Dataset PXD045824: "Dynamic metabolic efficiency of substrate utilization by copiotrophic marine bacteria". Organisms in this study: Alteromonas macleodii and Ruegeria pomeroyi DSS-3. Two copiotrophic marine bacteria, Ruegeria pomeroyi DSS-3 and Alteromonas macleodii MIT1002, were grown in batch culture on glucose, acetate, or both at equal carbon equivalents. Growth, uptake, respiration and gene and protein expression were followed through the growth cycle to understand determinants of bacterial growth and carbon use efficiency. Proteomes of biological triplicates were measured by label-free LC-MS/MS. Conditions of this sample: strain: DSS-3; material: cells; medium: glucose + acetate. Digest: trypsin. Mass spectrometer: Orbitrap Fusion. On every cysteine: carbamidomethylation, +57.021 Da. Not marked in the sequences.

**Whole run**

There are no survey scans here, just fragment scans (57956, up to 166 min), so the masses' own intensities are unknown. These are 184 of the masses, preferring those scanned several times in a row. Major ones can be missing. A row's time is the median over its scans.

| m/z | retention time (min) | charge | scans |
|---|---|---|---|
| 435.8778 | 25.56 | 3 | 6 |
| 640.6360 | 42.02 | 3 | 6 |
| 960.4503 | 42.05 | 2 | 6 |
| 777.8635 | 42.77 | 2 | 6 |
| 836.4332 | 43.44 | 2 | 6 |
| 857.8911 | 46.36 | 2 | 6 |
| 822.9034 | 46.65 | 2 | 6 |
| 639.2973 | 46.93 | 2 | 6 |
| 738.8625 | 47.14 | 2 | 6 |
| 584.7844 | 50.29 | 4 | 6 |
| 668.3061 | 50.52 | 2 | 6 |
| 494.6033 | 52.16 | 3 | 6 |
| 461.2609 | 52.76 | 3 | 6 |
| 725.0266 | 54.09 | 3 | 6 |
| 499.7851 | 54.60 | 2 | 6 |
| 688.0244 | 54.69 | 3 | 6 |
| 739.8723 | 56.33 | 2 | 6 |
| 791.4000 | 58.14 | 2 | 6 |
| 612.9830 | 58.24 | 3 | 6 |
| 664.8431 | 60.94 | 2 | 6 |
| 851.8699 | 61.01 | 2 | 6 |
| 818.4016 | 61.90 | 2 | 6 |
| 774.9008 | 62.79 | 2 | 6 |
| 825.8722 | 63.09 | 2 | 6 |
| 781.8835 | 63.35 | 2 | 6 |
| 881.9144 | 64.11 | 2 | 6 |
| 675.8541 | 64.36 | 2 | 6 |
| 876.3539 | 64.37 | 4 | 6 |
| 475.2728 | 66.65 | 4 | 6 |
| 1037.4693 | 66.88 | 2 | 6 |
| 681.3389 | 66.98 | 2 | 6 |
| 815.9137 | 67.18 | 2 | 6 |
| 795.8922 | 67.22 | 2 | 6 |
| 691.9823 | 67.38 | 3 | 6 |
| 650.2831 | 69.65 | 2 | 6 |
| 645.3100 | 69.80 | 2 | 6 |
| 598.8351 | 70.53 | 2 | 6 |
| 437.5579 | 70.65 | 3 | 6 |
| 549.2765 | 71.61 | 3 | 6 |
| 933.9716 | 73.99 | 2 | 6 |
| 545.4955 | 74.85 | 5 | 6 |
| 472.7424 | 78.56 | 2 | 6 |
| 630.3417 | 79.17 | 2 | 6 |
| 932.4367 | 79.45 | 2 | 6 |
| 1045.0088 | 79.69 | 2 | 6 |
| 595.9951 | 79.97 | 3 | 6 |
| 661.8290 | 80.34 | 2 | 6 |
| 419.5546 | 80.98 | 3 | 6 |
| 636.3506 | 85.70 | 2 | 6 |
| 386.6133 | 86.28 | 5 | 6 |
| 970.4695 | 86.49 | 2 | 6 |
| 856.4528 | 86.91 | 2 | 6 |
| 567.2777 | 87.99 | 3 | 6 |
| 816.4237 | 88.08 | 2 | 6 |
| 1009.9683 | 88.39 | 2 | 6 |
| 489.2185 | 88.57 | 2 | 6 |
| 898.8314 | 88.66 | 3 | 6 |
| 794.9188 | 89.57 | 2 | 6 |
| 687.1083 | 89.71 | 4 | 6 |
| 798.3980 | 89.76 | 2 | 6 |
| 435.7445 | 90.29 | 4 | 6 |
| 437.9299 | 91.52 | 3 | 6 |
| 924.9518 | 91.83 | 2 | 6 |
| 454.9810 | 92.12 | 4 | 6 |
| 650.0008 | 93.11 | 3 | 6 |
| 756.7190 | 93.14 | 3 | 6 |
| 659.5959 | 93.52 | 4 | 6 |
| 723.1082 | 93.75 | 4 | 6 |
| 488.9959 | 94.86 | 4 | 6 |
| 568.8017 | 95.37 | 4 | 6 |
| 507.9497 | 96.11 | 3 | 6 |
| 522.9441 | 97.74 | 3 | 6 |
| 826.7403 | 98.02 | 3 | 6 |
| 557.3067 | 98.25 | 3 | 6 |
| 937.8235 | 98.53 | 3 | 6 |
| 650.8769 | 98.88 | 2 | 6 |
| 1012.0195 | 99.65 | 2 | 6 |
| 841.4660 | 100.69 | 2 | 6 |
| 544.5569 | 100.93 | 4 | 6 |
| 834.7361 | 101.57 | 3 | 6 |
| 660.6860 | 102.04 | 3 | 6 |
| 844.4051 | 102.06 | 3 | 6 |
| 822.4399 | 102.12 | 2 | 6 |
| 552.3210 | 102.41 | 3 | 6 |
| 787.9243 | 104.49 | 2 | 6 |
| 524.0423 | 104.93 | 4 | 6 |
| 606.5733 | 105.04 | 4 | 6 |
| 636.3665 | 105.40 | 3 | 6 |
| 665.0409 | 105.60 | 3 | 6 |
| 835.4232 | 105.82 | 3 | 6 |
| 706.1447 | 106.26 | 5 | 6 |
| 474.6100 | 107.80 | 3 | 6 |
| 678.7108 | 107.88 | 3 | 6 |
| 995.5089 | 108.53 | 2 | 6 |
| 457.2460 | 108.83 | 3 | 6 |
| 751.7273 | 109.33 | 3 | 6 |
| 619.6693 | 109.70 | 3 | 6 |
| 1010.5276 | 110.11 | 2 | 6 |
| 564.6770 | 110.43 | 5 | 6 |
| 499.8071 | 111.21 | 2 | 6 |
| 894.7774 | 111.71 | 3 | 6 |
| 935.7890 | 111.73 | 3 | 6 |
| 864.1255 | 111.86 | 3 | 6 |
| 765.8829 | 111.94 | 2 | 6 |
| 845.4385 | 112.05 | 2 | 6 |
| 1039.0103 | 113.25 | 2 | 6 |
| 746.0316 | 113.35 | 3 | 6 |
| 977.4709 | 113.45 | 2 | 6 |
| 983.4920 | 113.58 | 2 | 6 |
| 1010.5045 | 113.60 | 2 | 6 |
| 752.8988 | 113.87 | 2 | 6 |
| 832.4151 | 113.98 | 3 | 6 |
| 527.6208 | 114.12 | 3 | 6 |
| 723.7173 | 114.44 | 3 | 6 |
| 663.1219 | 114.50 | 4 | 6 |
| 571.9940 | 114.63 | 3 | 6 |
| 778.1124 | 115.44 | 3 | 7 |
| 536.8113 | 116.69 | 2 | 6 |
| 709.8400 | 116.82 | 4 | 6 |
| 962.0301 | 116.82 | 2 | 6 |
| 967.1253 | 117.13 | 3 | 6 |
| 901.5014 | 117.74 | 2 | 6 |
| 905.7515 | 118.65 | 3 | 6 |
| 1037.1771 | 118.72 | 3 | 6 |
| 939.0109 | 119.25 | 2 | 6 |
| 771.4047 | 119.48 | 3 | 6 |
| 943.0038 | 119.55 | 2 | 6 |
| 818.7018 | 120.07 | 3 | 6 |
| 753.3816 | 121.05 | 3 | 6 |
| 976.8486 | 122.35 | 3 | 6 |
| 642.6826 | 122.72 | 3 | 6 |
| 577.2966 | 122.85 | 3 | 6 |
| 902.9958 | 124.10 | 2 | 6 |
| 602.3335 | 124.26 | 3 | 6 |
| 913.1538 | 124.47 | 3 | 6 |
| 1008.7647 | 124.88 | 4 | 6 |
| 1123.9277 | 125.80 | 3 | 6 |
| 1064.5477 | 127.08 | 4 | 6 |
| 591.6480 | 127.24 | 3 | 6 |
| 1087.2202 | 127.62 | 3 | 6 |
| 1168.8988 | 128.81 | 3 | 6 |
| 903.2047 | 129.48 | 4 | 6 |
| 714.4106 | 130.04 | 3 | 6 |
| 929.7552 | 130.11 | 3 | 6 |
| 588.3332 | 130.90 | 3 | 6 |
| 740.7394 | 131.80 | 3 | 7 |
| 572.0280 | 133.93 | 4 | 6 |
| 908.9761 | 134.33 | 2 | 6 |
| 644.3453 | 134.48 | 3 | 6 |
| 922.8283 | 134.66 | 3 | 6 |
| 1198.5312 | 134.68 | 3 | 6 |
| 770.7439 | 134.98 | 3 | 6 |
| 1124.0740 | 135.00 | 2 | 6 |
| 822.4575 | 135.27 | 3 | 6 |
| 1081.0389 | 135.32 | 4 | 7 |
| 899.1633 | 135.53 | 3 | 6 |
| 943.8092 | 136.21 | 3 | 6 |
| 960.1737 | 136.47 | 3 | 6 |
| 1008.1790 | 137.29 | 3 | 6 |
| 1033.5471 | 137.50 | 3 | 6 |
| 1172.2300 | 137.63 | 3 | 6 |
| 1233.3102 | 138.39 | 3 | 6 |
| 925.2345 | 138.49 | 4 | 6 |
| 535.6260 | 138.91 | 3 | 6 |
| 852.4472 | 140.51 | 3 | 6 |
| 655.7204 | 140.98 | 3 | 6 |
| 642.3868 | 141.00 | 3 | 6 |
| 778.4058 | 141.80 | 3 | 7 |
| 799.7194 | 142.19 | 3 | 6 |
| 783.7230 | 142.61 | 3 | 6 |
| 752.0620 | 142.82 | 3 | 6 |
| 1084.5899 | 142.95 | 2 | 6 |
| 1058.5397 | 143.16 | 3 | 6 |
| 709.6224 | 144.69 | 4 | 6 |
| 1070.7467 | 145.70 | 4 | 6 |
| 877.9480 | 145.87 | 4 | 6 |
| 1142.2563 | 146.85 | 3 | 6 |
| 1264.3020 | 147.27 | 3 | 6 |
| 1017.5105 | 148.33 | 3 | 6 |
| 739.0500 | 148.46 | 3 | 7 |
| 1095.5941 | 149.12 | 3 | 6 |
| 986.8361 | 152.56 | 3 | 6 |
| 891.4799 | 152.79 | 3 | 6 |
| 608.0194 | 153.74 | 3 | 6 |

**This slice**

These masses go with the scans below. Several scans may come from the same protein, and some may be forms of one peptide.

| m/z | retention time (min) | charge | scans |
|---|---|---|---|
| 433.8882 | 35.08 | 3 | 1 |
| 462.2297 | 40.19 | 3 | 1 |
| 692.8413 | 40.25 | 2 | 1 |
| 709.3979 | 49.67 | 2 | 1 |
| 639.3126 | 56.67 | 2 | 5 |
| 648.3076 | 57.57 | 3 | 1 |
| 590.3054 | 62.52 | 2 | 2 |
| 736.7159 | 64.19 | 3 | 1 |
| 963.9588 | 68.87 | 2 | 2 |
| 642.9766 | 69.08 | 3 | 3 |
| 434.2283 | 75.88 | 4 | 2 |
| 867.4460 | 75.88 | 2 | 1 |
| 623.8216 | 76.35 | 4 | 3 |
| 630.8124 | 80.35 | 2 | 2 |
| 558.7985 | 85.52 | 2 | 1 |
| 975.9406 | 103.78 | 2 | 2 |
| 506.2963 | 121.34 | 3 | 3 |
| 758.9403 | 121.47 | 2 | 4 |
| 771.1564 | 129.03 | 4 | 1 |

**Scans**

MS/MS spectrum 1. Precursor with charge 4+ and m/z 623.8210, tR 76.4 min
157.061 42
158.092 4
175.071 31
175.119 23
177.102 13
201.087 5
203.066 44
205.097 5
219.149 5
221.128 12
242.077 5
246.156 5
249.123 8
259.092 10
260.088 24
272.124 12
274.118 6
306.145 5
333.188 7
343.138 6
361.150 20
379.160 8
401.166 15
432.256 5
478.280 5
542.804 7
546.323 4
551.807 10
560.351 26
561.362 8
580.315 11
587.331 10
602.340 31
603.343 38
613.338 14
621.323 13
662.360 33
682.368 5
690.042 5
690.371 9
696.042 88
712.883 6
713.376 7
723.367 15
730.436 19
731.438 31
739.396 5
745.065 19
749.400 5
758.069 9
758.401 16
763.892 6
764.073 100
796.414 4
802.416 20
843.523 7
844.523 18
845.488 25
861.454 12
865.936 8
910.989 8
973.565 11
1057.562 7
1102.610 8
Peaks accounted for: 175.119 y1, 333.188 y3, 432.256 y4, 560.351 y5, 845.488 y8, 1057.562 y10, 712.883 y13++, 580.315 y16+++, 613.338 y17+++, 662.360 y18+++, 696.042 y19+++, 745.065 y20+++, 764.073 y21+++, 802.416 y22+++, 203.066 b2, 260.088 b3, 158.092 y1-NH3, 861.454 y16-NH3++, 910.989 y17-NH3++, 242.077 b3-H2O, 175.071 a2, 177.102 int(GF-CO), 205.097 int(GF), 221.128 int(FT-CO), 249.123 int(FT), 306.145 int(GFT), 401.166 int(DGLD)
Potential peptides:
  SDGFTFVGTRPNRPDGLDKVTGR [near certain, 99%]

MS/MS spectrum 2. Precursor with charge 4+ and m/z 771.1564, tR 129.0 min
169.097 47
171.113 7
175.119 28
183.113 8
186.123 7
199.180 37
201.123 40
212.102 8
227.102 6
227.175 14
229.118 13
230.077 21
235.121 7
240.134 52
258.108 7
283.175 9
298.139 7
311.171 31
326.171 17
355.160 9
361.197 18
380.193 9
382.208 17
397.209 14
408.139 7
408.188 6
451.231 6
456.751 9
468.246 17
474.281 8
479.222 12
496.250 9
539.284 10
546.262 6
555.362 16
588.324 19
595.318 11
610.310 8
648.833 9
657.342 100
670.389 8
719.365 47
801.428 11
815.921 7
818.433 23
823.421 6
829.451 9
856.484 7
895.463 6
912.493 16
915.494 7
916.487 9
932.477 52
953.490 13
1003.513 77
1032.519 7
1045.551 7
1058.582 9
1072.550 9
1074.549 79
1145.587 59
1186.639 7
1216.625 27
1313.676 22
Peaks accounted for: 175.119 y1, 555.362 y5, 670.389 y6, 801.428 y7, 1045.551 y9, 227.175 b2, 199.180 a2
Potential peptides:
  LIEVDYEVLPHVTDVDKAMLMDAPVIR [toss-up, 60%]
  another sequence or form [toss-up, 40%]
Likely interfering peptide: DLPAAAANVMNLWR (2+), giving 229.118 b2, 326.171 b3, 361.197 y2, 397.209 b4, 468.246 b5, 474.281 y3, 539.284 b6, 588.324 y4, 719.365 y5, 818.433 y6, 932.477 y7, 1003.513 y8, 1074.549 y9, 1145.587 y10, 1216.625 y11, 1313.676 y12

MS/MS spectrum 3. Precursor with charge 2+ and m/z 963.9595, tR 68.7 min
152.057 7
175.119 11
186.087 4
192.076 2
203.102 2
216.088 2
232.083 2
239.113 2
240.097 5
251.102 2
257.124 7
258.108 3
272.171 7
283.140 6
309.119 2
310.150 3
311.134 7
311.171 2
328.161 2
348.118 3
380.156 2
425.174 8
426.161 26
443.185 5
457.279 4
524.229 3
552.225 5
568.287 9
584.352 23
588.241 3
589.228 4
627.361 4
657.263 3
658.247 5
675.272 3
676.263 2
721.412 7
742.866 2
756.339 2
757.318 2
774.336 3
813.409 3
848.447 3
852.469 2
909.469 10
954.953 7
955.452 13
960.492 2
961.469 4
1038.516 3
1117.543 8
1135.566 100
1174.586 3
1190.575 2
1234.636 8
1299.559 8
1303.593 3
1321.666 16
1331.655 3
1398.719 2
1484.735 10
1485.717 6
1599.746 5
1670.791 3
Peaks accounted for: 175.119 y1, 584.352 y5, 721.412 y6, 909.469 y8, 1038.516 y9, 1135.566 y10, 568.287 y10++, 1234.636 y11, 1321.666 y12, 1484.735 y13, 742.866 y13++, 1599.746 y14, 1670.791 y15, 186.087 b2, 257.124 b3, 328.161 b4, 443.185 b5, 239.113 b3-H2O, 240.097 b3-NH3, 310.150 b4-H2O, 311.134 b4-NH3, 425.174 b5-H2O, 426.161 b5-NH3, 588.241 b6-H2O, 589.228 b6-NH3, 675.272 b7-H2O, 676.263 b7-NH3, 774.336 b8-H2O, 954.953 prec-H2O++, 955.452 prec-NH3++, 251.102 int(YS), 258.108 int(AAD), 311.171 int(PNV), 552.225 int(PEGMH)
Potential peptides:
  QGAADYSVPEGMHPNVVR [near certain, 99%]

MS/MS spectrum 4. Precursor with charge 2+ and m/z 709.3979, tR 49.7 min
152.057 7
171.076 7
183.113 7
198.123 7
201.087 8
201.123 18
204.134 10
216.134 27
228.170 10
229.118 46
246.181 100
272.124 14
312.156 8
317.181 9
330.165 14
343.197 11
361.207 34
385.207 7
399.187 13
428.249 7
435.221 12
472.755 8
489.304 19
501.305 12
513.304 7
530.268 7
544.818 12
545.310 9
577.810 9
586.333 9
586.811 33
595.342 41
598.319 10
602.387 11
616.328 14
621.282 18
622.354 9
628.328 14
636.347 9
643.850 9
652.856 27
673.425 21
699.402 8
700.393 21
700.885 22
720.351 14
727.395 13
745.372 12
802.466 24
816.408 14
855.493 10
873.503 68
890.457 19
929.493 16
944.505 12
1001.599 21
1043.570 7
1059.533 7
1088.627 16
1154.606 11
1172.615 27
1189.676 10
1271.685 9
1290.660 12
Peaks accounted for: 246.181 y2, 361.207 y3, 489.304 y4, 602.387 y5, 673.425 y6, 802.466 y7, 873.503 y8, 1001.599 y9, 501.305 y9++, 1088.627 y10, 544.818 y10++, 1189.676 y11, 595.342 y11++, 652.856 y12++, 229.118 b2, 330.165 b3, 616.328 b6, 745.372 b7, 816.408 b8, 929.493 b9, 1172.615 b11, 586.811 b11++, 1271.685 b12, 636.347 b12++, 228.170 y2-H2O, 343.197 y3-H2O, 855.493 y8-H2O, 428.249 y8-H2O++, 586.333 y11-H2O++, 643.850 y12-H2O++, 312.156 b3-H2O, 399.187 b4-H2O, 598.319 b6-H2O, 1154.606 b11-H2O, 577.810 b11-H2O++, 201.123 a2, 700.393 prec-H2O++, 700.885 prec-NH3++, 198.123 int(SK-H2O), 201.087 int(AE), 216.134 int(SK), 272.124 int(AEA), 317.181 int(TSK), 385.207 int(AEAL)
Potential peptides:
  IDTSKAEALKDVK [near certain, 99%]

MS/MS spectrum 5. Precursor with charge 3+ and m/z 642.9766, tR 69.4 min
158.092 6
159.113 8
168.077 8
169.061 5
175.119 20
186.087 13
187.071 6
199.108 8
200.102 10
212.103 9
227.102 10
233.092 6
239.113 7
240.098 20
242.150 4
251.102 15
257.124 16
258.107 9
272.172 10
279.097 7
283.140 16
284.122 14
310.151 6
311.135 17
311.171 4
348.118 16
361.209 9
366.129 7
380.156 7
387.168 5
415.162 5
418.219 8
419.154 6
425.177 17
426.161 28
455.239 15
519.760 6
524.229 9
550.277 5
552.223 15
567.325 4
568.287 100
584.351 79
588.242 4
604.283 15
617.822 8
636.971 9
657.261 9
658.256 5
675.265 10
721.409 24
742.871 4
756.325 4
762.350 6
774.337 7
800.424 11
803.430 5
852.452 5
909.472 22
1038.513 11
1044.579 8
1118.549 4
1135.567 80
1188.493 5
Same neutral mass as scan 3, in a different charge state. Recurring here: scan 3's y1, y5, y6, y8, y9, y10, y10++ and y13++.
Peaks accounted for: 175.119 y1, 584.351 y5, 721.409 y6, 361.209 y6++, 852.452 y7, 909.472 y8, 455.239 y8++, 1038.513 y9, 519.760 y9++, 1135.567 y10, 568.287 y10++, 617.822 y11++, 742.871 y13++, 186.087 b2, 257.124 b3, 567.325 y5-NH3, 418.219 y7-NH3++, 1118.549 y10-NH3, 168.077 b2-H2O, 169.061 b2-NH3, 239.113 b3-H2O, 240.098 b3-NH3, 310.151 b4-H2O, 311.135 b4-NH3, 425.177 b5-H2O, 426.161 b5-NH3, 588.242 b6-H2O, 774.337 b8-H2O, 1188.493 b12-H2O, 158.092 a2, 636.971 prec-H2O+++, 187.071 int(AD), 199.108 int(PE-CO), 200.102 int(GAA), 212.103 int(PN), 227.102 int(PE), 233.092 int(YS-H2O), 251.102 int(YS), 258.107 int(AAD), 279.097 int(DY), 284.122 int(PEG), 311.171 int(PNV), 348.118 int(DYS-H2O), 366.129 int(DYS), 415.162 int(PEGM), 552.223 int(PEGMH)
Potential peptides:
  QGAADYSVPEGMHPNVVR [near certain, 99%]

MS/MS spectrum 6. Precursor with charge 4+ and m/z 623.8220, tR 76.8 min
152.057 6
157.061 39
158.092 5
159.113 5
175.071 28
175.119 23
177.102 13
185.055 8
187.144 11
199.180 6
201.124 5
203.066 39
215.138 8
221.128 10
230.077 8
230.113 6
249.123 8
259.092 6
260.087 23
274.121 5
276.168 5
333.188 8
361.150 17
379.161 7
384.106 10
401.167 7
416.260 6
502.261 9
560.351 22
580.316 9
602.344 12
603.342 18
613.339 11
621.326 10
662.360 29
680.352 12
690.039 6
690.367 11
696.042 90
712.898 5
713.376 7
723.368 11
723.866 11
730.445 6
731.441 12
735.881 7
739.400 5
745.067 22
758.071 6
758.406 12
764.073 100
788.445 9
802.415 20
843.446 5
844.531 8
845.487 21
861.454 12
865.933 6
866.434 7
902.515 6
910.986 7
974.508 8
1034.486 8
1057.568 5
Same precursor as scan 1 and at about the same time. The peaks in common include that scan's y10, y16+++, y17+++, y18+++, y19+++, y20+++, y21+++ and y22+++.
Peaks accounted for: 175.119 y1, 333.188 y3, 560.351 y5, 845.487 y8, 1057.568 y10, 580.316 y16+++, 613.339 y17+++, 662.360 y18+++, 696.042 y19+++, 745.067 y20+++, 764.073 y21+++, 802.415 y22+++, 203.066 b2, 260.087 b3, 158.092 y1-NH3, 861.454 y16-NH3++, 910.986 y17-NH3++, 185.055 b2-H2O, 175.071 a2, 201.124 int(VT), 221.128 int(FT-CO), 249.123 int(FT), 401.167 int(DGLD)
Potential peptides:
  SDGFTFVGTRPNRPDGLDKVTGR [near certain, 99%]

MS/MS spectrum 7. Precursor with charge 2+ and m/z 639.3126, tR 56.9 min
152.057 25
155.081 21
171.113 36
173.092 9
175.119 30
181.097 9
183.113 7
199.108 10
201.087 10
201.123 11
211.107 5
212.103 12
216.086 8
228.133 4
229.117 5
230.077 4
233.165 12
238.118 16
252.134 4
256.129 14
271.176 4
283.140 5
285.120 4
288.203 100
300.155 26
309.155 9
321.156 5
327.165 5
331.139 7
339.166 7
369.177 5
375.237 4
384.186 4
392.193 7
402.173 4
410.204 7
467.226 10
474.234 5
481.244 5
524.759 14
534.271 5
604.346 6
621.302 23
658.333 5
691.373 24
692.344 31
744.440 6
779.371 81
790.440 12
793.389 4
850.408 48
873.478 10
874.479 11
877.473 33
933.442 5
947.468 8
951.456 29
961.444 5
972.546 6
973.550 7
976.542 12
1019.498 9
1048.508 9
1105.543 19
Peaks accounted for: 175.119 y1, 288.203 y2, 534.271 y4, 621.302 y5, 692.344 y6, 779.371 y7, 850.408 y8, 951.456 y9, 1048.508 y10, 524.759 y10++, 173.092 b2, 327.165 b4, 271.176 y2-NH3, 933.442 y9-H2O, 467.226 y9-H2O++, 155.081 b2-H2O, 212.103 b3-H2O, 309.155 b4-H2O, 410.204 b5-H2O, 481.244 b6-H2O, 181.097 int(PT-H2O), 199.108 int(PT), 201.123 int(DI-CO), 229.117 int(DI), 238.118 int(TGP-H2O), 256.129 int(TGP)
Potential peptides:
  ATGPTASASMDIR [near certain, 99%]
Likely interfering peptide: VAEVSVSTQVTR (2+), giving 171.113 b2, 300.155 b3, 375.237 y3, 604.346 y5, 691.373 y6, 790.440 y7, 877.473 y8, 976.542 y9

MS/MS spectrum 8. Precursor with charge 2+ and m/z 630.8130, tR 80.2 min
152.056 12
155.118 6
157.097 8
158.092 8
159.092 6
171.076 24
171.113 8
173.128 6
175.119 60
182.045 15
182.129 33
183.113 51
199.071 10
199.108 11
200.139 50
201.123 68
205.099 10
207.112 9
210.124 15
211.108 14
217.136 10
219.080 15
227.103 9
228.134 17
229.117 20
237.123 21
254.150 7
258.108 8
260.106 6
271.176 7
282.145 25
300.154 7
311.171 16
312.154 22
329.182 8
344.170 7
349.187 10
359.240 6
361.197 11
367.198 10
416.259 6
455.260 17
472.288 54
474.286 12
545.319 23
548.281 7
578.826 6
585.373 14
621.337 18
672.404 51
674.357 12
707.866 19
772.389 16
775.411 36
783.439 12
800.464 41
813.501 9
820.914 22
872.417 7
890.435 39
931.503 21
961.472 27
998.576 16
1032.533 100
Peaks accounted for: 175.119 y1, 361.197 y2, 474.286 y3, 545.319 y4, 674.357 y5, 775.411 y6, 890.435 y7, 961.472 y8, 229.117 b2, 300.154 b3, 158.092 y1-NH3, 344.170 y2-NH3, 872.417 y7-H2O, 211.108 b2-H2O, 282.145 b3-H2O, 201.123 a2, 258.108 int(AAD), 159.092 immonium W
Potential peptides:
  EVAADTEALWR [near certain, 99%]
Likely interfering peptide: QVTMQSLPSIR (2+), giving 228.134 b2, 329.182 b3, 472.288 y4, 585.373 y5, 672.404 y6, 800.464 y7, 931.503 y8

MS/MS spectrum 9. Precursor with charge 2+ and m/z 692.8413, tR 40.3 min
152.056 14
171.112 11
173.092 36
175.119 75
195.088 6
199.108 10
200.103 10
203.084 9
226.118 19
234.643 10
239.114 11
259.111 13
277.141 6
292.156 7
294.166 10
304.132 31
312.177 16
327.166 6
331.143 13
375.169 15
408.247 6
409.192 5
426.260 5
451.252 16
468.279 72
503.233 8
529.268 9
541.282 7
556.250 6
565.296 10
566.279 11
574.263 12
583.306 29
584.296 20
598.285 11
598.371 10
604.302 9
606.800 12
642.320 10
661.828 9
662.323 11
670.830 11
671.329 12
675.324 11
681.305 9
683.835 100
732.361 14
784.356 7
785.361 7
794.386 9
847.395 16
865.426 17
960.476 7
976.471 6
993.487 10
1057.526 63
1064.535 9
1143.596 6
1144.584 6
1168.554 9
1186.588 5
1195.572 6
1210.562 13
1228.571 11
Peaks accounted for: 175.119 y1, 468.279 y3, 583.306 y4, 541.282 y9++, 606.800 y10++, 642.320 y11++, 173.092 b2, 304.132 b3, 375.169 b4, 503.233 b5, 574.263 b6, 1210.562 b11, 451.252 y3-NH3, 565.296 y4-H2O, 566.279 y4-NH3, 681.305 y5-NH3, 794.386 y6-NH3, 865.426 y7-NH3, 993.487 y8-NH3, 1195.572 y10-NH3, 598.285 y10-NH3++, 556.250 b6-H2O, 683.835 prec-H2O++, 200.103 int(AQ), 203.084 int(AM), 294.166 int(HR), 331.143 int(MAQ), 409.192 int(DHR)
Potential peptides:
  TAMAQALDDHRR [near certain, 98%]

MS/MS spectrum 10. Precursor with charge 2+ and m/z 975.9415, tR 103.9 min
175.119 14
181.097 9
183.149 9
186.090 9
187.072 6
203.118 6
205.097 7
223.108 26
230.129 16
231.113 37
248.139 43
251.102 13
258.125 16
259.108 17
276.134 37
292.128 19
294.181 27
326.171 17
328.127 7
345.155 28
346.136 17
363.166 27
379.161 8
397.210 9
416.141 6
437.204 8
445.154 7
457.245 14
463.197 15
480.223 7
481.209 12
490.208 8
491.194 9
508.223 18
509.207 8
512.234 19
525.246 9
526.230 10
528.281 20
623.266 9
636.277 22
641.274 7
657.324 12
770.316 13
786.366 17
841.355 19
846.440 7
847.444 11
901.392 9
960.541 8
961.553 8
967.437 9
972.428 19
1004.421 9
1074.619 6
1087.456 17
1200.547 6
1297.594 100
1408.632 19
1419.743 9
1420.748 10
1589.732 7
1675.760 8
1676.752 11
Peaks accounted for: 294.181 y2, 457.245 y3, 528.281 y4, 657.324 y5, 786.366 y6, 901.392 y7, 972.428 y8, 1087.456 y9, 1200.547 y10, 1297.594 y11, 1675.760 y14, 276.134 b2, 363.166 b3, 526.230 b4, 1408.632 y12-NH3, 258.125 b2-H2O, 259.108 b2-NH3, 345.155 b3-H2O, 346.136 b3-NH3, 508.223 b4-H2O, 509.207 b4-NH3, 636.277 b5-H2O, 248.139 a2, 187.072 int(DA), 223.108 int(SY-CO), 251.102 int(SY), 292.128 int(YQ), 326.171 int(PLD), 379.161 int(SYQ), 397.210 int(PLDA), 445.154 int(ADEE), 512.234 int(PLDAD), 641.274 int(PLDADE), 1676.752 y14 isotope
Potential peptides:
  QFSYQPLDADEEAYFK [near certain, 99%]

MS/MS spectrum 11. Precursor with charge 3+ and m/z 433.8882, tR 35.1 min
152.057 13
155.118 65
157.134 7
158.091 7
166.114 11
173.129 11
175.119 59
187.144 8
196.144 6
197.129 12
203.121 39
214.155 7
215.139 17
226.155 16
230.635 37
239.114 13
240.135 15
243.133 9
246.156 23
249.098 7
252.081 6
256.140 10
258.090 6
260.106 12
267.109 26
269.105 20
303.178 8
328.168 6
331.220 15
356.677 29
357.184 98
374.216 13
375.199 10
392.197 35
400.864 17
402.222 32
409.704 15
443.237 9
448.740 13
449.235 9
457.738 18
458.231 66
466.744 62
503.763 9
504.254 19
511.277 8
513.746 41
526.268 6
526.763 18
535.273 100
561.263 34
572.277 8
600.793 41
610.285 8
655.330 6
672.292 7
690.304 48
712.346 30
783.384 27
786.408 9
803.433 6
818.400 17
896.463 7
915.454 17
Peaks accounted for: 175.119 y1, 331.220 y2, 166.114 y2++, 230.635 y3++, 803.433 y6, 402.222 y6++, 466.744 y7++, 535.273 y8++, 357.184 y8+++, 600.793 y9++, 400.864 y9+++, 158.091 y1-NH3, 443.237 y3-NH3, 572.277 y4-NH3, 786.408 y6-NH3, 915.454 y7-NH3, 457.738 y7-H2O++, 458.231 y7-NH3++, 526.268 y8-H2O++, 526.763 y8-NH3++, 203.121 a2, 187.144 int(TL-CO), 197.129 int(TL-H2O), 215.139 int(TL), 239.114 int(HE-CO), 243.133 int(LE), 249.098 int(HE-H2O), 267.109 int(HE), 269.105 int(MH)
Potential peptides:
  VMHETLEERR [near certain, 99%]
Likely interfering peptide: GSLEPKEGEEAR (3+), giving 246.156 y2, 375.199 y3, 561.263 y5, 690.304 y6, 818.400 y7

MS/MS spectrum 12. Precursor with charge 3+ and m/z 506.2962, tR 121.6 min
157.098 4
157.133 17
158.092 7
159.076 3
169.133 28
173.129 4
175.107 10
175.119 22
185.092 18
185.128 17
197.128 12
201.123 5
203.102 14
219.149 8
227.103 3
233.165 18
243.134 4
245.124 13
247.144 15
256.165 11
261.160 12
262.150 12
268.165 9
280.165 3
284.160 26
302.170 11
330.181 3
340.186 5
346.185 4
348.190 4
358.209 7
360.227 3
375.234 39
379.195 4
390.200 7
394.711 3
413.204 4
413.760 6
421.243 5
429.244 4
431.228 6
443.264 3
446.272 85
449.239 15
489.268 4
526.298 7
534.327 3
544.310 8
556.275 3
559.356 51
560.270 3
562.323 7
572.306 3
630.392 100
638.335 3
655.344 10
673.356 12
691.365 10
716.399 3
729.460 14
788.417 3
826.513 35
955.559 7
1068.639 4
Peaks accounted for: 175.119 y1, 262.150 y2, 375.234 y3, 446.272 y4, 559.356 y5, 630.392 y6, 729.460 y7, 826.513 y8, 413.760 y8++, 955.559 y9, 1068.639 y10, 203.102 b2, 302.170 b3, 449.239 b4, 562.323 b5, 691.365 b6, 788.417 b7, 158.092 y1-NH3, 245.124 y2-NH3, 358.209 y3-NH3, 429.244 y4-NH3, 185.092 b2-H2O, 284.160 b3-H2O, 431.228 b4-H2O, 544.310 b5-H2O, 673.356 b6-H2O, 175.107 a2, 421.243 a4, 534.327 a5, 157.133 int(AL-CO), 169.133 int(PV-CO), 173.129 int(TV-CO), 185.128 int(AL), 197.128 int(PV), 201.123 int(TV), 219.149 int(VF-CO), 227.103 int(EP), 233.165 int(FI-CO), 243.134 int(IE), 247.144 int(VF), 256.165 int(ALA), 261.160 int(FI), 268.165 int(PVA), 330.181 int(TVF-H2O), 340.186 int(IEP), 348.190 int(TVF), 360.227 int(VFI), 390.200 int(FIE), 489.268 int(VFIE)
Potential peptides:
  TTVFIEPVALALSR [near certain, 99%]

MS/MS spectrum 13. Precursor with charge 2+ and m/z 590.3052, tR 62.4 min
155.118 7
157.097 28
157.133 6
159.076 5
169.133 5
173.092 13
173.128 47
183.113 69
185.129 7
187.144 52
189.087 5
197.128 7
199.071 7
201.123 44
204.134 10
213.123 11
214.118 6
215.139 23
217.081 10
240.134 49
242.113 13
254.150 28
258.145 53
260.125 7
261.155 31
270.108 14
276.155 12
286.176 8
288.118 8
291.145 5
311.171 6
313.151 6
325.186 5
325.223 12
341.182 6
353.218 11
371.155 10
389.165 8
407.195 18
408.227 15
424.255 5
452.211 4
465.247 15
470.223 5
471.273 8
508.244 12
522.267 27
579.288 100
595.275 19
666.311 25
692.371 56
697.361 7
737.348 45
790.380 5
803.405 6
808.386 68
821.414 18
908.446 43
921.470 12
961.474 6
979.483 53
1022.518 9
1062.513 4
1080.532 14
Peaks accounted for: 204.134 y2, 261.155 y3, 408.227 y4, 465.247 y5, 522.267 y6, 579.288 y7, 692.371 y8, 821.414 y9, 908.446 y10, 979.483 y11, 1080.532 y12, 201.123 b2, 803.405 y9-H2O, 961.474 y11-H2O, 1062.513 y12-H2O, 183.113 b2-H2O, 254.150 b3-H2O, 341.182 b4-H2O, 470.223 b5-H2O, 173.128 a2, 159.076 int(AS), 173.092 int(TA), 189.087 int(SE-CO), 199.071 int(SE-H2O), 217.081 int(SE), 242.113 int(TAS-H2O), 260.125 int(TAS), 270.108 int(ASE-H2O), 288.118 int(ASE), 389.165 int(TASE)
Potential peptides:
  VTASEIGGGFGGK [near certain, 99%]

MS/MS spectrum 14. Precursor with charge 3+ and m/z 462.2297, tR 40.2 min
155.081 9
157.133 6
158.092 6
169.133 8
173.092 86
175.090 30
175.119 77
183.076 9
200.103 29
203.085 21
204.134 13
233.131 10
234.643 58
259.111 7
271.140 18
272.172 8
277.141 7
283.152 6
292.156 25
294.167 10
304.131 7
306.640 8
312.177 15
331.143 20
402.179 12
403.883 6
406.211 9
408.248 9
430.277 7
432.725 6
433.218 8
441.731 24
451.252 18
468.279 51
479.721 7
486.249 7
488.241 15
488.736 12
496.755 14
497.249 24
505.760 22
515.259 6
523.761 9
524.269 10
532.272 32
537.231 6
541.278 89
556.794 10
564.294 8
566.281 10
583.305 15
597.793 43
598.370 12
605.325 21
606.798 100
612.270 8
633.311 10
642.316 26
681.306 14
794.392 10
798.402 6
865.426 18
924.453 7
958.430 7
The same neutral mass as scan 9, at another charge and at about the same time. The peaks in common include scan 9's b2, b3, y1, y3, y4, y9++, y10++ and y11++.
Peaks accounted for: 175.119 y1, 468.279 y3, 234.643 y3++, 583.305 y4, 292.156 y4++, 406.211 y6++, 441.731 y7++, 505.760 y8++, 541.278 y9++, 606.798 y10++, 642.316 y11++, 173.092 b2, 304.131 b3, 158.092 y1-NH3, 451.252 y3-NH3, 566.281 y4-NH3, 283.152 y4-H2O++, 681.306 y5-NH3, 794.392 y6-NH3, 865.426 y7-NH3, 432.725 y7-H2O++, 433.218 y7-NH3++, 496.755 y8-H2O++, 497.249 y8-NH3++, 532.272 y9-H2O++, 597.793 y10-H2O++, 633.311 y11-H2O++, 155.081 b2-H2O, 175.090 int(AM-CO), 200.103 int(AQ), 203.085 int(AM), 271.140 int(AQA), 294.167 int(HR), 331.143 int(MAQ), 402.179 int(AMAQ)
Potential peptides:
  TAMAQALDDHRR [near certain, 99%]

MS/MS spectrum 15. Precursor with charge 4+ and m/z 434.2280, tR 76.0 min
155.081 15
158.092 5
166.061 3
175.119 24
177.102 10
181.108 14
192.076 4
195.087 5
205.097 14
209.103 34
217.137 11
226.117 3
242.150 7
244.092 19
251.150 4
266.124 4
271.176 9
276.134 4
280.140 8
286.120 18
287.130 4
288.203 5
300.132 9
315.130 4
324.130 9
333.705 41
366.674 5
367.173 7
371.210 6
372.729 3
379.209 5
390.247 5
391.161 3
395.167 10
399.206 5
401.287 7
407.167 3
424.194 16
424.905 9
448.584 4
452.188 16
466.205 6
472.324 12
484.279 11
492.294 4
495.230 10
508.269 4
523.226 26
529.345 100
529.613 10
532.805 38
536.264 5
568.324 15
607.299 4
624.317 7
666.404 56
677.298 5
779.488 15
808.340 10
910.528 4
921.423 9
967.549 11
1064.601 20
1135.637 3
Peaks accounted for: 175.119 y1, 288.203 y2, 401.287 y3, 472.324 y4, 529.345 y5, 666.404 y6, 333.705 y6++, 779.488 y7, 390.247 y7++, 910.528 y8, 967.549 y9, 484.279 y9++, 1064.601 y10, 532.805 y10++, 1135.637 y11, 568.324 y11++, 424.905 y12+++, 448.584 y13+++, 529.613 y16+++, 205.097 b2, 276.134 b3, 391.161 b4, 300.132 b6++, 158.092 y1-NH3, 271.176 y2-NH3, 177.102 a2, 155.081 int(PG), 181.108 int(AH-CO), 195.087 int(HG), 209.103 int(AH), 226.117 int(APG), 242.150 int(GAI), 244.092 int(GAD), 251.150 int(LH), 266.124 int(HGA), 280.140 int(AHA), 286.120 int(PGM), 315.130 int(GADA), 324.130 int(DAH), 379.209 int(LHGA), 395.167 int(ADAH), 399.206 int(PGML), 536.264 int(PGMLH)
Potential peptides:
  FGADAHAPGMLHGAILR [near certain, 99%]

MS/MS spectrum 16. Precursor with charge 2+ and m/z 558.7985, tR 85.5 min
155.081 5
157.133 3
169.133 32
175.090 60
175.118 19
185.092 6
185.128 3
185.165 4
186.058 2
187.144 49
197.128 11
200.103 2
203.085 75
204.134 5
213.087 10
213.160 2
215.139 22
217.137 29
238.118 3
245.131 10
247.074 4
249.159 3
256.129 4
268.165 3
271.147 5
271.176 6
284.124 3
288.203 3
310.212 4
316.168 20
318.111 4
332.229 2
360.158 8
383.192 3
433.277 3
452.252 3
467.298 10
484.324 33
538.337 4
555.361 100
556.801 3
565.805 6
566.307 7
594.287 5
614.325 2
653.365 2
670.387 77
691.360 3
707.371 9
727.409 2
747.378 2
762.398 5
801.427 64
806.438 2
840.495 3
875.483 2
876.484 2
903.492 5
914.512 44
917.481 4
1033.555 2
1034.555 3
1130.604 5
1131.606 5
Peaks accounted for: 175.118 y1, 288.203 y2, 484.324 y4, 555.361 y5, 670.387 y6, 801.427 y7, 914.512 y8, 203.085 b2, 316.168 b3, 271.176 y2-NH3, 467.298 y4-NH3, 538.337 y5-NH3, 653.365 y6-NH3, 175.090 a2, 169.133 int(PV-CO), 185.165 int(VI-CO), 197.128 int(PV), 213.160 int(VI), 217.137 int(ML-CO), 245.131 int(ML), 247.074 int(MD), 268.165 int(APV), 284.124 int(DAP), 310.212 int(PVI), 318.111 int(MDA), 360.158 int(LMD), 383.192 int(DAPV)
Potential peptides:
  AMLMDAPVIR [near certain, 99%]
Likely interfering peptide: TLLPDPGTLAEETKGK (3+), giving 204.134 y2, 215.139 b2, 332.229 y3, 433.277 y4, 691.360 y6, 762.398 y7, 875.483 y8, 1033.555 y10, 1130.604 y11

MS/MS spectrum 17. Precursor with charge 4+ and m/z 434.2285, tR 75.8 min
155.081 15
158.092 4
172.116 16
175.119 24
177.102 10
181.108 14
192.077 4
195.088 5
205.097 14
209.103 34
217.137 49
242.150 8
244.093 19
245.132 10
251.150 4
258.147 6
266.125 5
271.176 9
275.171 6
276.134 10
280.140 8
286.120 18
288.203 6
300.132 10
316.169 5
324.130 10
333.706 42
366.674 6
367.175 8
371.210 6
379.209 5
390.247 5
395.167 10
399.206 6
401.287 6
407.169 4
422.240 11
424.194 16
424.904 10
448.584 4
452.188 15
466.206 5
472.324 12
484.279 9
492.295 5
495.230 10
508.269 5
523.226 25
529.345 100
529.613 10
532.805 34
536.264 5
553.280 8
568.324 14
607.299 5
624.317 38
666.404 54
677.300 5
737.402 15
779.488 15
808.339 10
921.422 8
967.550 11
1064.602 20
The same precursor as scan 15 and at about the same time. The peaks in common include that scan's y9, y9++, y10, y10++, y11++, y12+++, y13+++ and y16+++.
Peaks accounted for: 175.119 y1, 288.203 y2, 401.287 y3, 472.324 y4, 529.345 y5, 666.404 y6, 333.706 y6++, 779.488 y7, 390.247 y7++, 967.550 y9, 484.279 y9++, 1064.602 y10, 532.805 y10++, 568.324 y11++, 424.904 y12+++, 448.584 y13+++, 529.613 y16+++, 205.097 b2, 276.134 b3, 300.132 b6++, 158.092 y1-NH3, 271.176 y2-NH3, 177.102 a2, 155.081 int(PG), 181.108 int(AH-CO), 195.088 int(HG), 209.103 int(AH), 217.137 int(ML-CO), 242.150 int(GAI), 244.093 int(GAD), 245.132 int(ML), 251.150 int(LH), 266.125 int(HGA), 280.140 int(AHA), 286.120 int(PGM), 324.130 int(DAH), 379.209 int(LHGA), 395.167 int(ADAH), 399.206 int(PGML), 536.264 int(PGMLH)
Potential peptides:
  FGADAHAPGMLHGAILR [near certain, 99%]

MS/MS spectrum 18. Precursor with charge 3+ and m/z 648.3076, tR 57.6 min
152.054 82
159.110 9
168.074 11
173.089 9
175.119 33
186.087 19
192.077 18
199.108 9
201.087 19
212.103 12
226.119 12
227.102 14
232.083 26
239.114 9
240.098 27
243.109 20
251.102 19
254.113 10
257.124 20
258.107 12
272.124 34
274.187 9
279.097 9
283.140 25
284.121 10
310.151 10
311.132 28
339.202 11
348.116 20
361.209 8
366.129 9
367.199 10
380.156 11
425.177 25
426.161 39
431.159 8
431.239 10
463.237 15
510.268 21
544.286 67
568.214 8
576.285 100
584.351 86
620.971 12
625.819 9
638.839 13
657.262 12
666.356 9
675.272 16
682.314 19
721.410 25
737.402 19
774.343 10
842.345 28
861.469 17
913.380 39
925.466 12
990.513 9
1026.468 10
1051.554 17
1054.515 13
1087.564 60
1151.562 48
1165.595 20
Against scan 5, the neutral mass is about 15.99 Da heavier. Shared peaks include that scan's b2, b3, y1, y5, y6 and y6++. Shifted by that mass, divided by the ion's charge: scan 5's y8 to 925.466, y8++ to 463.237, y9 to 1054.515, y10 to 1151.562, y10++ to 576.285.
Peaks accounted for: 175.119 y1, 274.187 y2, 584.351 y5, 721.410 y6, 361.209 y6++, 925.466 y8, 463.237 y8++, 1054.515 y9, 1151.562 y10, 576.285 y10++, 625.819 y11++, 186.087 b2, 257.124 b3, 861.469 y8-CH4SO, 431.239 y8-CH4SO++, 990.513 y9-CH4SO, 1087.564 y10-CH4SO, 544.286 y10-CH4SO++, 168.074 b2-H2O, 239.114 b3-H2O, 240.098 b3-NH3, 310.151 b4-H2O, 311.132 b4-NH3, 425.177 b5-H2O, 426.161 b5-NH3, 675.272 b7-H2O, 774.343 b8-H2O, 199.108 int(PE-CO), 212.103 int(PN), 227.102 int(PE), 251.102 int(YS), 258.107 int(AAD), 279.097 int(DY), 348.116 int(DYS-H2O), 366.129 int(DYS), 431.159 int(PEGM[+15.9949]), 568.214 int(PEGM[+15.9949]H)
Potential peptides:
  QGAADYSVPEGM[+15.9949]HPNVVR [near certain, 99%]
Likely interfering peptide: EAALACGDGPIHS (2+), giving 201.087 b2, 243.109 y2, 272.124 b3, 510.268 y5, 682.314 y7, 842.345 y8, 913.380 y9, 1026.468 y10

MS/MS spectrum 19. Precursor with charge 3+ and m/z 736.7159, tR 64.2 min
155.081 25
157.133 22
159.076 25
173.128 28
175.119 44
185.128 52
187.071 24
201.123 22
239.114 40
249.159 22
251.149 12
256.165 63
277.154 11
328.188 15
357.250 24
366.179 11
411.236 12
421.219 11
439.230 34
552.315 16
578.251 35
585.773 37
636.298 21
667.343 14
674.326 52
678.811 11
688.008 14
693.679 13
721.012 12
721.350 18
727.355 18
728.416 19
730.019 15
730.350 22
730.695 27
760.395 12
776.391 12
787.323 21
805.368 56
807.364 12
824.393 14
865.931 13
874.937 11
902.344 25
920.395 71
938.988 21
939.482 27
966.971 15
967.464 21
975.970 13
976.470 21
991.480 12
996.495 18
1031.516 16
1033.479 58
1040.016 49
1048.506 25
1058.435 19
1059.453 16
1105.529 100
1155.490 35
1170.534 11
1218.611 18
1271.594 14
Peaks accounted for: 938.988 y17++, 996.495 y18++, 1040.016 y19++, 693.679 y19+++, 636.298 b6, 1031.516 y19-NH3++, 730.695 prec-NH3+++, 939.482 y17++ isotope
Potential peptides:
  KSDGFTFVGTRPNRPDGLDK via the M+1 peak [toss-up, 60%]
  FVPRPSAPQSLCNSGAARHR [long shot, 5%]
  another sequence or form [long shot, 35%]
The evidence is split between these peptides.

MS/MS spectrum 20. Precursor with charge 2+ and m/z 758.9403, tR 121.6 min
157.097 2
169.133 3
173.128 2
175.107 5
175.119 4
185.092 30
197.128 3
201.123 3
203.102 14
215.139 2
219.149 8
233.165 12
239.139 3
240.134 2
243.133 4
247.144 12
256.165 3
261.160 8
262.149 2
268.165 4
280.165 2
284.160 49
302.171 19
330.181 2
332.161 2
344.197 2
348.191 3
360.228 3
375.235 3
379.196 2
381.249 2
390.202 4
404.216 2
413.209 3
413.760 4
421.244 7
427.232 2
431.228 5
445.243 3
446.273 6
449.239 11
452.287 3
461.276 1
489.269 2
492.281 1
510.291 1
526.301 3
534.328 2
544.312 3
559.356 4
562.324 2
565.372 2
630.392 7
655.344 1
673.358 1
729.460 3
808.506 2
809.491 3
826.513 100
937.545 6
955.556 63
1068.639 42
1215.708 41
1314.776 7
The same neutral mass as scan 12, in a different charge state and at about the same time. Recurring here: scan 12's y4, y5, y6, y7, y8, y8++, y9 and y10.
Peaks accounted for: 175.119 y1, 262.149 y2, 375.235 y3, 446.273 y4, 559.356 y5, 630.392 y6, 729.460 y7, 826.513 y8, 413.760 y8++, 955.556 y9, 1068.639 y10, 1215.708 y11, 1314.776 y12, 203.102 b2, 302.171 b3, 449.239 b4, 562.324 b5, 808.506 y8-H2O, 809.491 y8-NH3, 937.545 y9-H2O, 185.092 b2-H2O, 284.160 b3-H2O, 431.228 b4-H2O, 544.312 b5-H2O, 673.358 b6-H2O, 175.107 a2, 421.244 a4, 534.328 a5, 169.133 int(PV-CO), 173.128 int(TV-CO), 197.128 int(PV), 201.123 int(TV), 215.139 int(IE-CO), 219.149 int(VF-CO), 233.165 int(FI-CO), 243.133 int(IE), 247.144 int(VF), 256.165 int(ALA), 261.160 int(FI), 268.165 int(PVA), 330.181 int(TVF-H2O), 348.191 int(TVF), 360.228 int(VFI), 381.249 int(PVAL), 390.202 int(FIE), 452.287 int(PVALA), 461.276 int(TVFI), 489.269 int(VFIE), 565.372 int(PVALAL)
Potential peptides:
  TTVFIEPVALALSR [near certain, 99%]

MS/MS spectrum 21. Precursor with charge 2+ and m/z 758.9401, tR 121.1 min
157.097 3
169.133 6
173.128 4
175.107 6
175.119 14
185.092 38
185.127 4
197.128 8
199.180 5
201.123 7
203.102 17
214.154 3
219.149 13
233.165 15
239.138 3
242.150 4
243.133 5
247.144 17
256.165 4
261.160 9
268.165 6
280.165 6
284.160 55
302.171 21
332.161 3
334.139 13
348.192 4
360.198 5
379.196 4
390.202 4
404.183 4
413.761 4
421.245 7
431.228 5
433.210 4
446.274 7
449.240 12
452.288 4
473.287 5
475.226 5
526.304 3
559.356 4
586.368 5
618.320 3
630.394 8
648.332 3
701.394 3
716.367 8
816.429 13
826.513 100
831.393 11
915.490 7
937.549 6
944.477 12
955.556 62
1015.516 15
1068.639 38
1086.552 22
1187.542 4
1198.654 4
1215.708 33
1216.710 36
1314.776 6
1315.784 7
The same precursor as scan 20. The peaks in common include that scan's y5, y6, y8, y8++, y9, y10, y11 and y12.
Peaks accounted for: 175.119 y1, 446.274 y4, 559.356 y5, 630.394 y6, 826.513 y8, 413.761 y8++, 955.556 y9, 1068.639 y10, 1215.708 y11, 1314.776 y12, 203.102 b2, 302.171 b3, 449.240 b4, 937.549 y9-H2O, 185.092 b2-H2O, 284.160 b3-H2O, 431.228 b4-H2O, 175.107 a2, 421.245 a4, 169.133 int(PV-CO), 173.128 int(TV-CO), 185.127 int(AL), 197.128 int(PV), 201.123 int(TV), 219.149 int(VF-CO), 233.165 int(FI-CO), 243.133 int(IE), 247.144 int(VF), 256.165 int(ALA), 261.160 int(FI), 268.165 int(PVA), 348.192 int(TVF), 390.202 int(FIE), 452.288 int(PVALA), 1216.710 y11 isotope, 1315.784 y12 isotope
Potential peptides:
  TTVFIEPVALALSR [near certain, 99%]
Likely interfering peptide: KIAENDFGSLGDTSTLADPSVVDDLIANR (4+), giving 360.198 y3, 586.368 y5, 701.394 y6, 915.490 y8

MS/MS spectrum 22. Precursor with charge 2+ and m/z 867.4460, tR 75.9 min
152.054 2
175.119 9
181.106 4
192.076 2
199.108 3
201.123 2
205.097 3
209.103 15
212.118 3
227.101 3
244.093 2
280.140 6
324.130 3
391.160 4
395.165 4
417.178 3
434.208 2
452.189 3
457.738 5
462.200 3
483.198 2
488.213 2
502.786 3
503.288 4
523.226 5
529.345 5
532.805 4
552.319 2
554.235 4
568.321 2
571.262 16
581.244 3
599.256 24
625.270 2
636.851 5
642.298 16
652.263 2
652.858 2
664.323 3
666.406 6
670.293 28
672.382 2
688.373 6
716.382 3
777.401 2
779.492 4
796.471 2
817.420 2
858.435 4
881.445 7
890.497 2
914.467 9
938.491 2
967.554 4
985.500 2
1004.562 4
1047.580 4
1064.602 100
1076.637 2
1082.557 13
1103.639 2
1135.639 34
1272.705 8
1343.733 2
Same neutral mass as scan 15, at another charge and at about the same time. Shared peaks include scan 15's y5, y6, y7, y9, y10, y10++, y11 and y11++.
Peaks accounted for: 175.119 y1, 529.345 y5, 666.406 y6, 779.492 y7, 967.554 y9, 1064.602 y10, 532.805 y10++, 1135.639 y11, 568.321 y11++, 1272.705 y12, 636.851 y12++, 1343.733 y13, 205.097 b2, 391.160 b4, 462.200 b5, 599.256 b6, 670.293 b7, 1047.580 y10-NH3, 581.244 b6-H2O, 571.262 a6, 642.298 a7, 858.435 prec-H2O++, 209.103 int(AH), 244.093 int(GAD), 280.140 int(AHA), 324.130 int(DAH), 395.165 int(ADAH)
Potential peptides:
  FGADAHAPGMLHGAILR [near certain, 99%]

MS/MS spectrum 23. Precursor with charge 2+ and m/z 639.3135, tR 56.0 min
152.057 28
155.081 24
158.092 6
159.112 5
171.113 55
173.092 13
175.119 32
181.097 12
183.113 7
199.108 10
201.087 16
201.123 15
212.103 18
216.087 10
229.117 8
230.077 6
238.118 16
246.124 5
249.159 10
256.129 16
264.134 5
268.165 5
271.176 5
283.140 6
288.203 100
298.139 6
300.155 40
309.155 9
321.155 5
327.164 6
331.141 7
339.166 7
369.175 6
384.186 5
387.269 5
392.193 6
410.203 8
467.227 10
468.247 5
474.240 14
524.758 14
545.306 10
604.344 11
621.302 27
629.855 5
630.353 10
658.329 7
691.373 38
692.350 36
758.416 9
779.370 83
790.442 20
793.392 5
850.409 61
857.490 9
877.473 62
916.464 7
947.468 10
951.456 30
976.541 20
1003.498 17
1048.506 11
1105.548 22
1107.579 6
The same precursor as scan 7. The peaks in common include scan 7's y1, y2, y5, y7, y8, y9, y10 and y10++.
Peaks accounted for: 175.119 y1, 288.203 y2, 621.302 y5, 779.370 y7, 850.409 y8, 951.456 y9, 1048.506 y10, 524.758 y10++, 173.092 b2, 327.164 b4, 158.092 y1-NH3, 271.176 y2-NH3, 467.227 y9-H2O++, 155.081 b2-H2O, 212.103 b3-H2O, 309.155 b4-H2O, 410.203 b5-H2O, 181.097 int(PT-H2O), 199.108 int(PT), 201.123 int(DI-CO), 229.117 int(DI), 238.118 int(TGP-H2O), 256.129 int(TGP)
Potential peptides:
  ATGPTASASMDIR [near certain, 99%]
Likely interfering peptide: VAEVSVSTQVTR (2+), giving 171.113 b2, 300.155 b3, 604.344 y5, 691.373 y6, 790.442 y7, 877.473 y8, 976.541 y9

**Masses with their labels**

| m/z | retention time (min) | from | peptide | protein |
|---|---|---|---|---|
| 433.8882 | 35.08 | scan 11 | VMHETLEERR | Rhamnosyl transferase (Q5LMR0) |
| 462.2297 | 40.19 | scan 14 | TAMAQALDDHRR | Rhamnosyl transferase (Q5LMR0) |
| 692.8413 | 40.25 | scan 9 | TAMAQALDDHRR | Rhamnosyl transferase (Q5LMR0) |
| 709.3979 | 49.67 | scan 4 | IDTSKAEALKDVK | Xanthine dehydrogenase family protein, large subunit (Q5LKG7) |
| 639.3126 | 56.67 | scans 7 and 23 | ATGPTASASMDIR | Xanthine dehydrogenase family protein, large subunit (Q5LKG7) |
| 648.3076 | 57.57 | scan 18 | QGAADYSVPEGM[+15.9949]HPNVVR | Xanthine dehydrogenase family protein, large subunit (Q5LKG7) |
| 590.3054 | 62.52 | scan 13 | VTASEIGGGFGGK | Xanthine dehydrogenase family protein, large subunit (Q5LKG7) |
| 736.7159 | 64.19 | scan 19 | KSDGFTFVGTRPNRPDGLDK via the M+1 peak (uncertain) | Xanthine dehydrogenase family protein, large subunit (Q5LKG7), if the peptide is right |
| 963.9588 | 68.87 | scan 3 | QGAADYSVPEGMHPNVVR | Xanthine dehydrogenase family protein, large subunit (Q5LKG7) |
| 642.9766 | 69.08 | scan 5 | QGAADYSVPEGMHPNVVR | Xanthine dehydrogenase family protein, large subunit (Q5LKG7) |
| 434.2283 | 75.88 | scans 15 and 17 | FGADAHAPGMLHGAILR | Xanthine dehydrogenase family protein, large subunit (Q5LKG7) |
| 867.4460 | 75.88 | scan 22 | FGADAHAPGMLHGAILR | Xanthine dehydrogenase family protein, large subunit (Q5LKG7) |
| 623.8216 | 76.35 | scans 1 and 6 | SDGFTFVGTRPNRPDGLDKVTGR | Xanthine dehydrogenase family protein, large subunit (Q5LKG7) |
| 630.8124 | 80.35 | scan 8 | EVAADTEALWR | Rhamnosyl transferase (Q5LMR0) |
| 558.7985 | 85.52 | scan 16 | AMLMDAPVIR | Xanthine dehydrogenase family protein, large subunit (Q5LKG7) |
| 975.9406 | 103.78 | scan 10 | QFSYQPLDADEEAYFK | Rhamnosyl transferase (Q5LMR0) |
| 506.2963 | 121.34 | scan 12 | TTVFIEPVALALSR | Xanthine dehydrogenase family protein, large subunit (Q5LKG7) |
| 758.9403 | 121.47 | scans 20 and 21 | TTVFIEPVALALSR | Xanthine dehydrogenase family protein, large subunit (Q5LKG7) |
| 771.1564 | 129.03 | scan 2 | LIEVDYEVLPHVTDVDKAMLMDAPVIR (uncertain) | Xanthine dehydrogenase family protein, large subunit (Q5LKG7), if the peptide is right |

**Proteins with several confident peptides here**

- Scans 1, 3, 4, 5, 6, 7, 12, 13, 15, 16, 17, 18, 20, 21, 22 and 23: 8 peptides of Xanthine dehydrogenase family protein, large subunit (SPOA0414, Q5LKG7). These scans cover residues 8-30, 33-49, 60-72, 148-175, 253-279 and 297-309 of its 753 residues. Scans 2 and 19 may belong here too.
- Scans 8, 9, 10, 11 and 14: 4 peptides of Rhamnosyl transferase (SPO3503, Q5LMR0). These scans cover residues 19-28, 100-111, 138-148 and 237-252 of its 271 residues.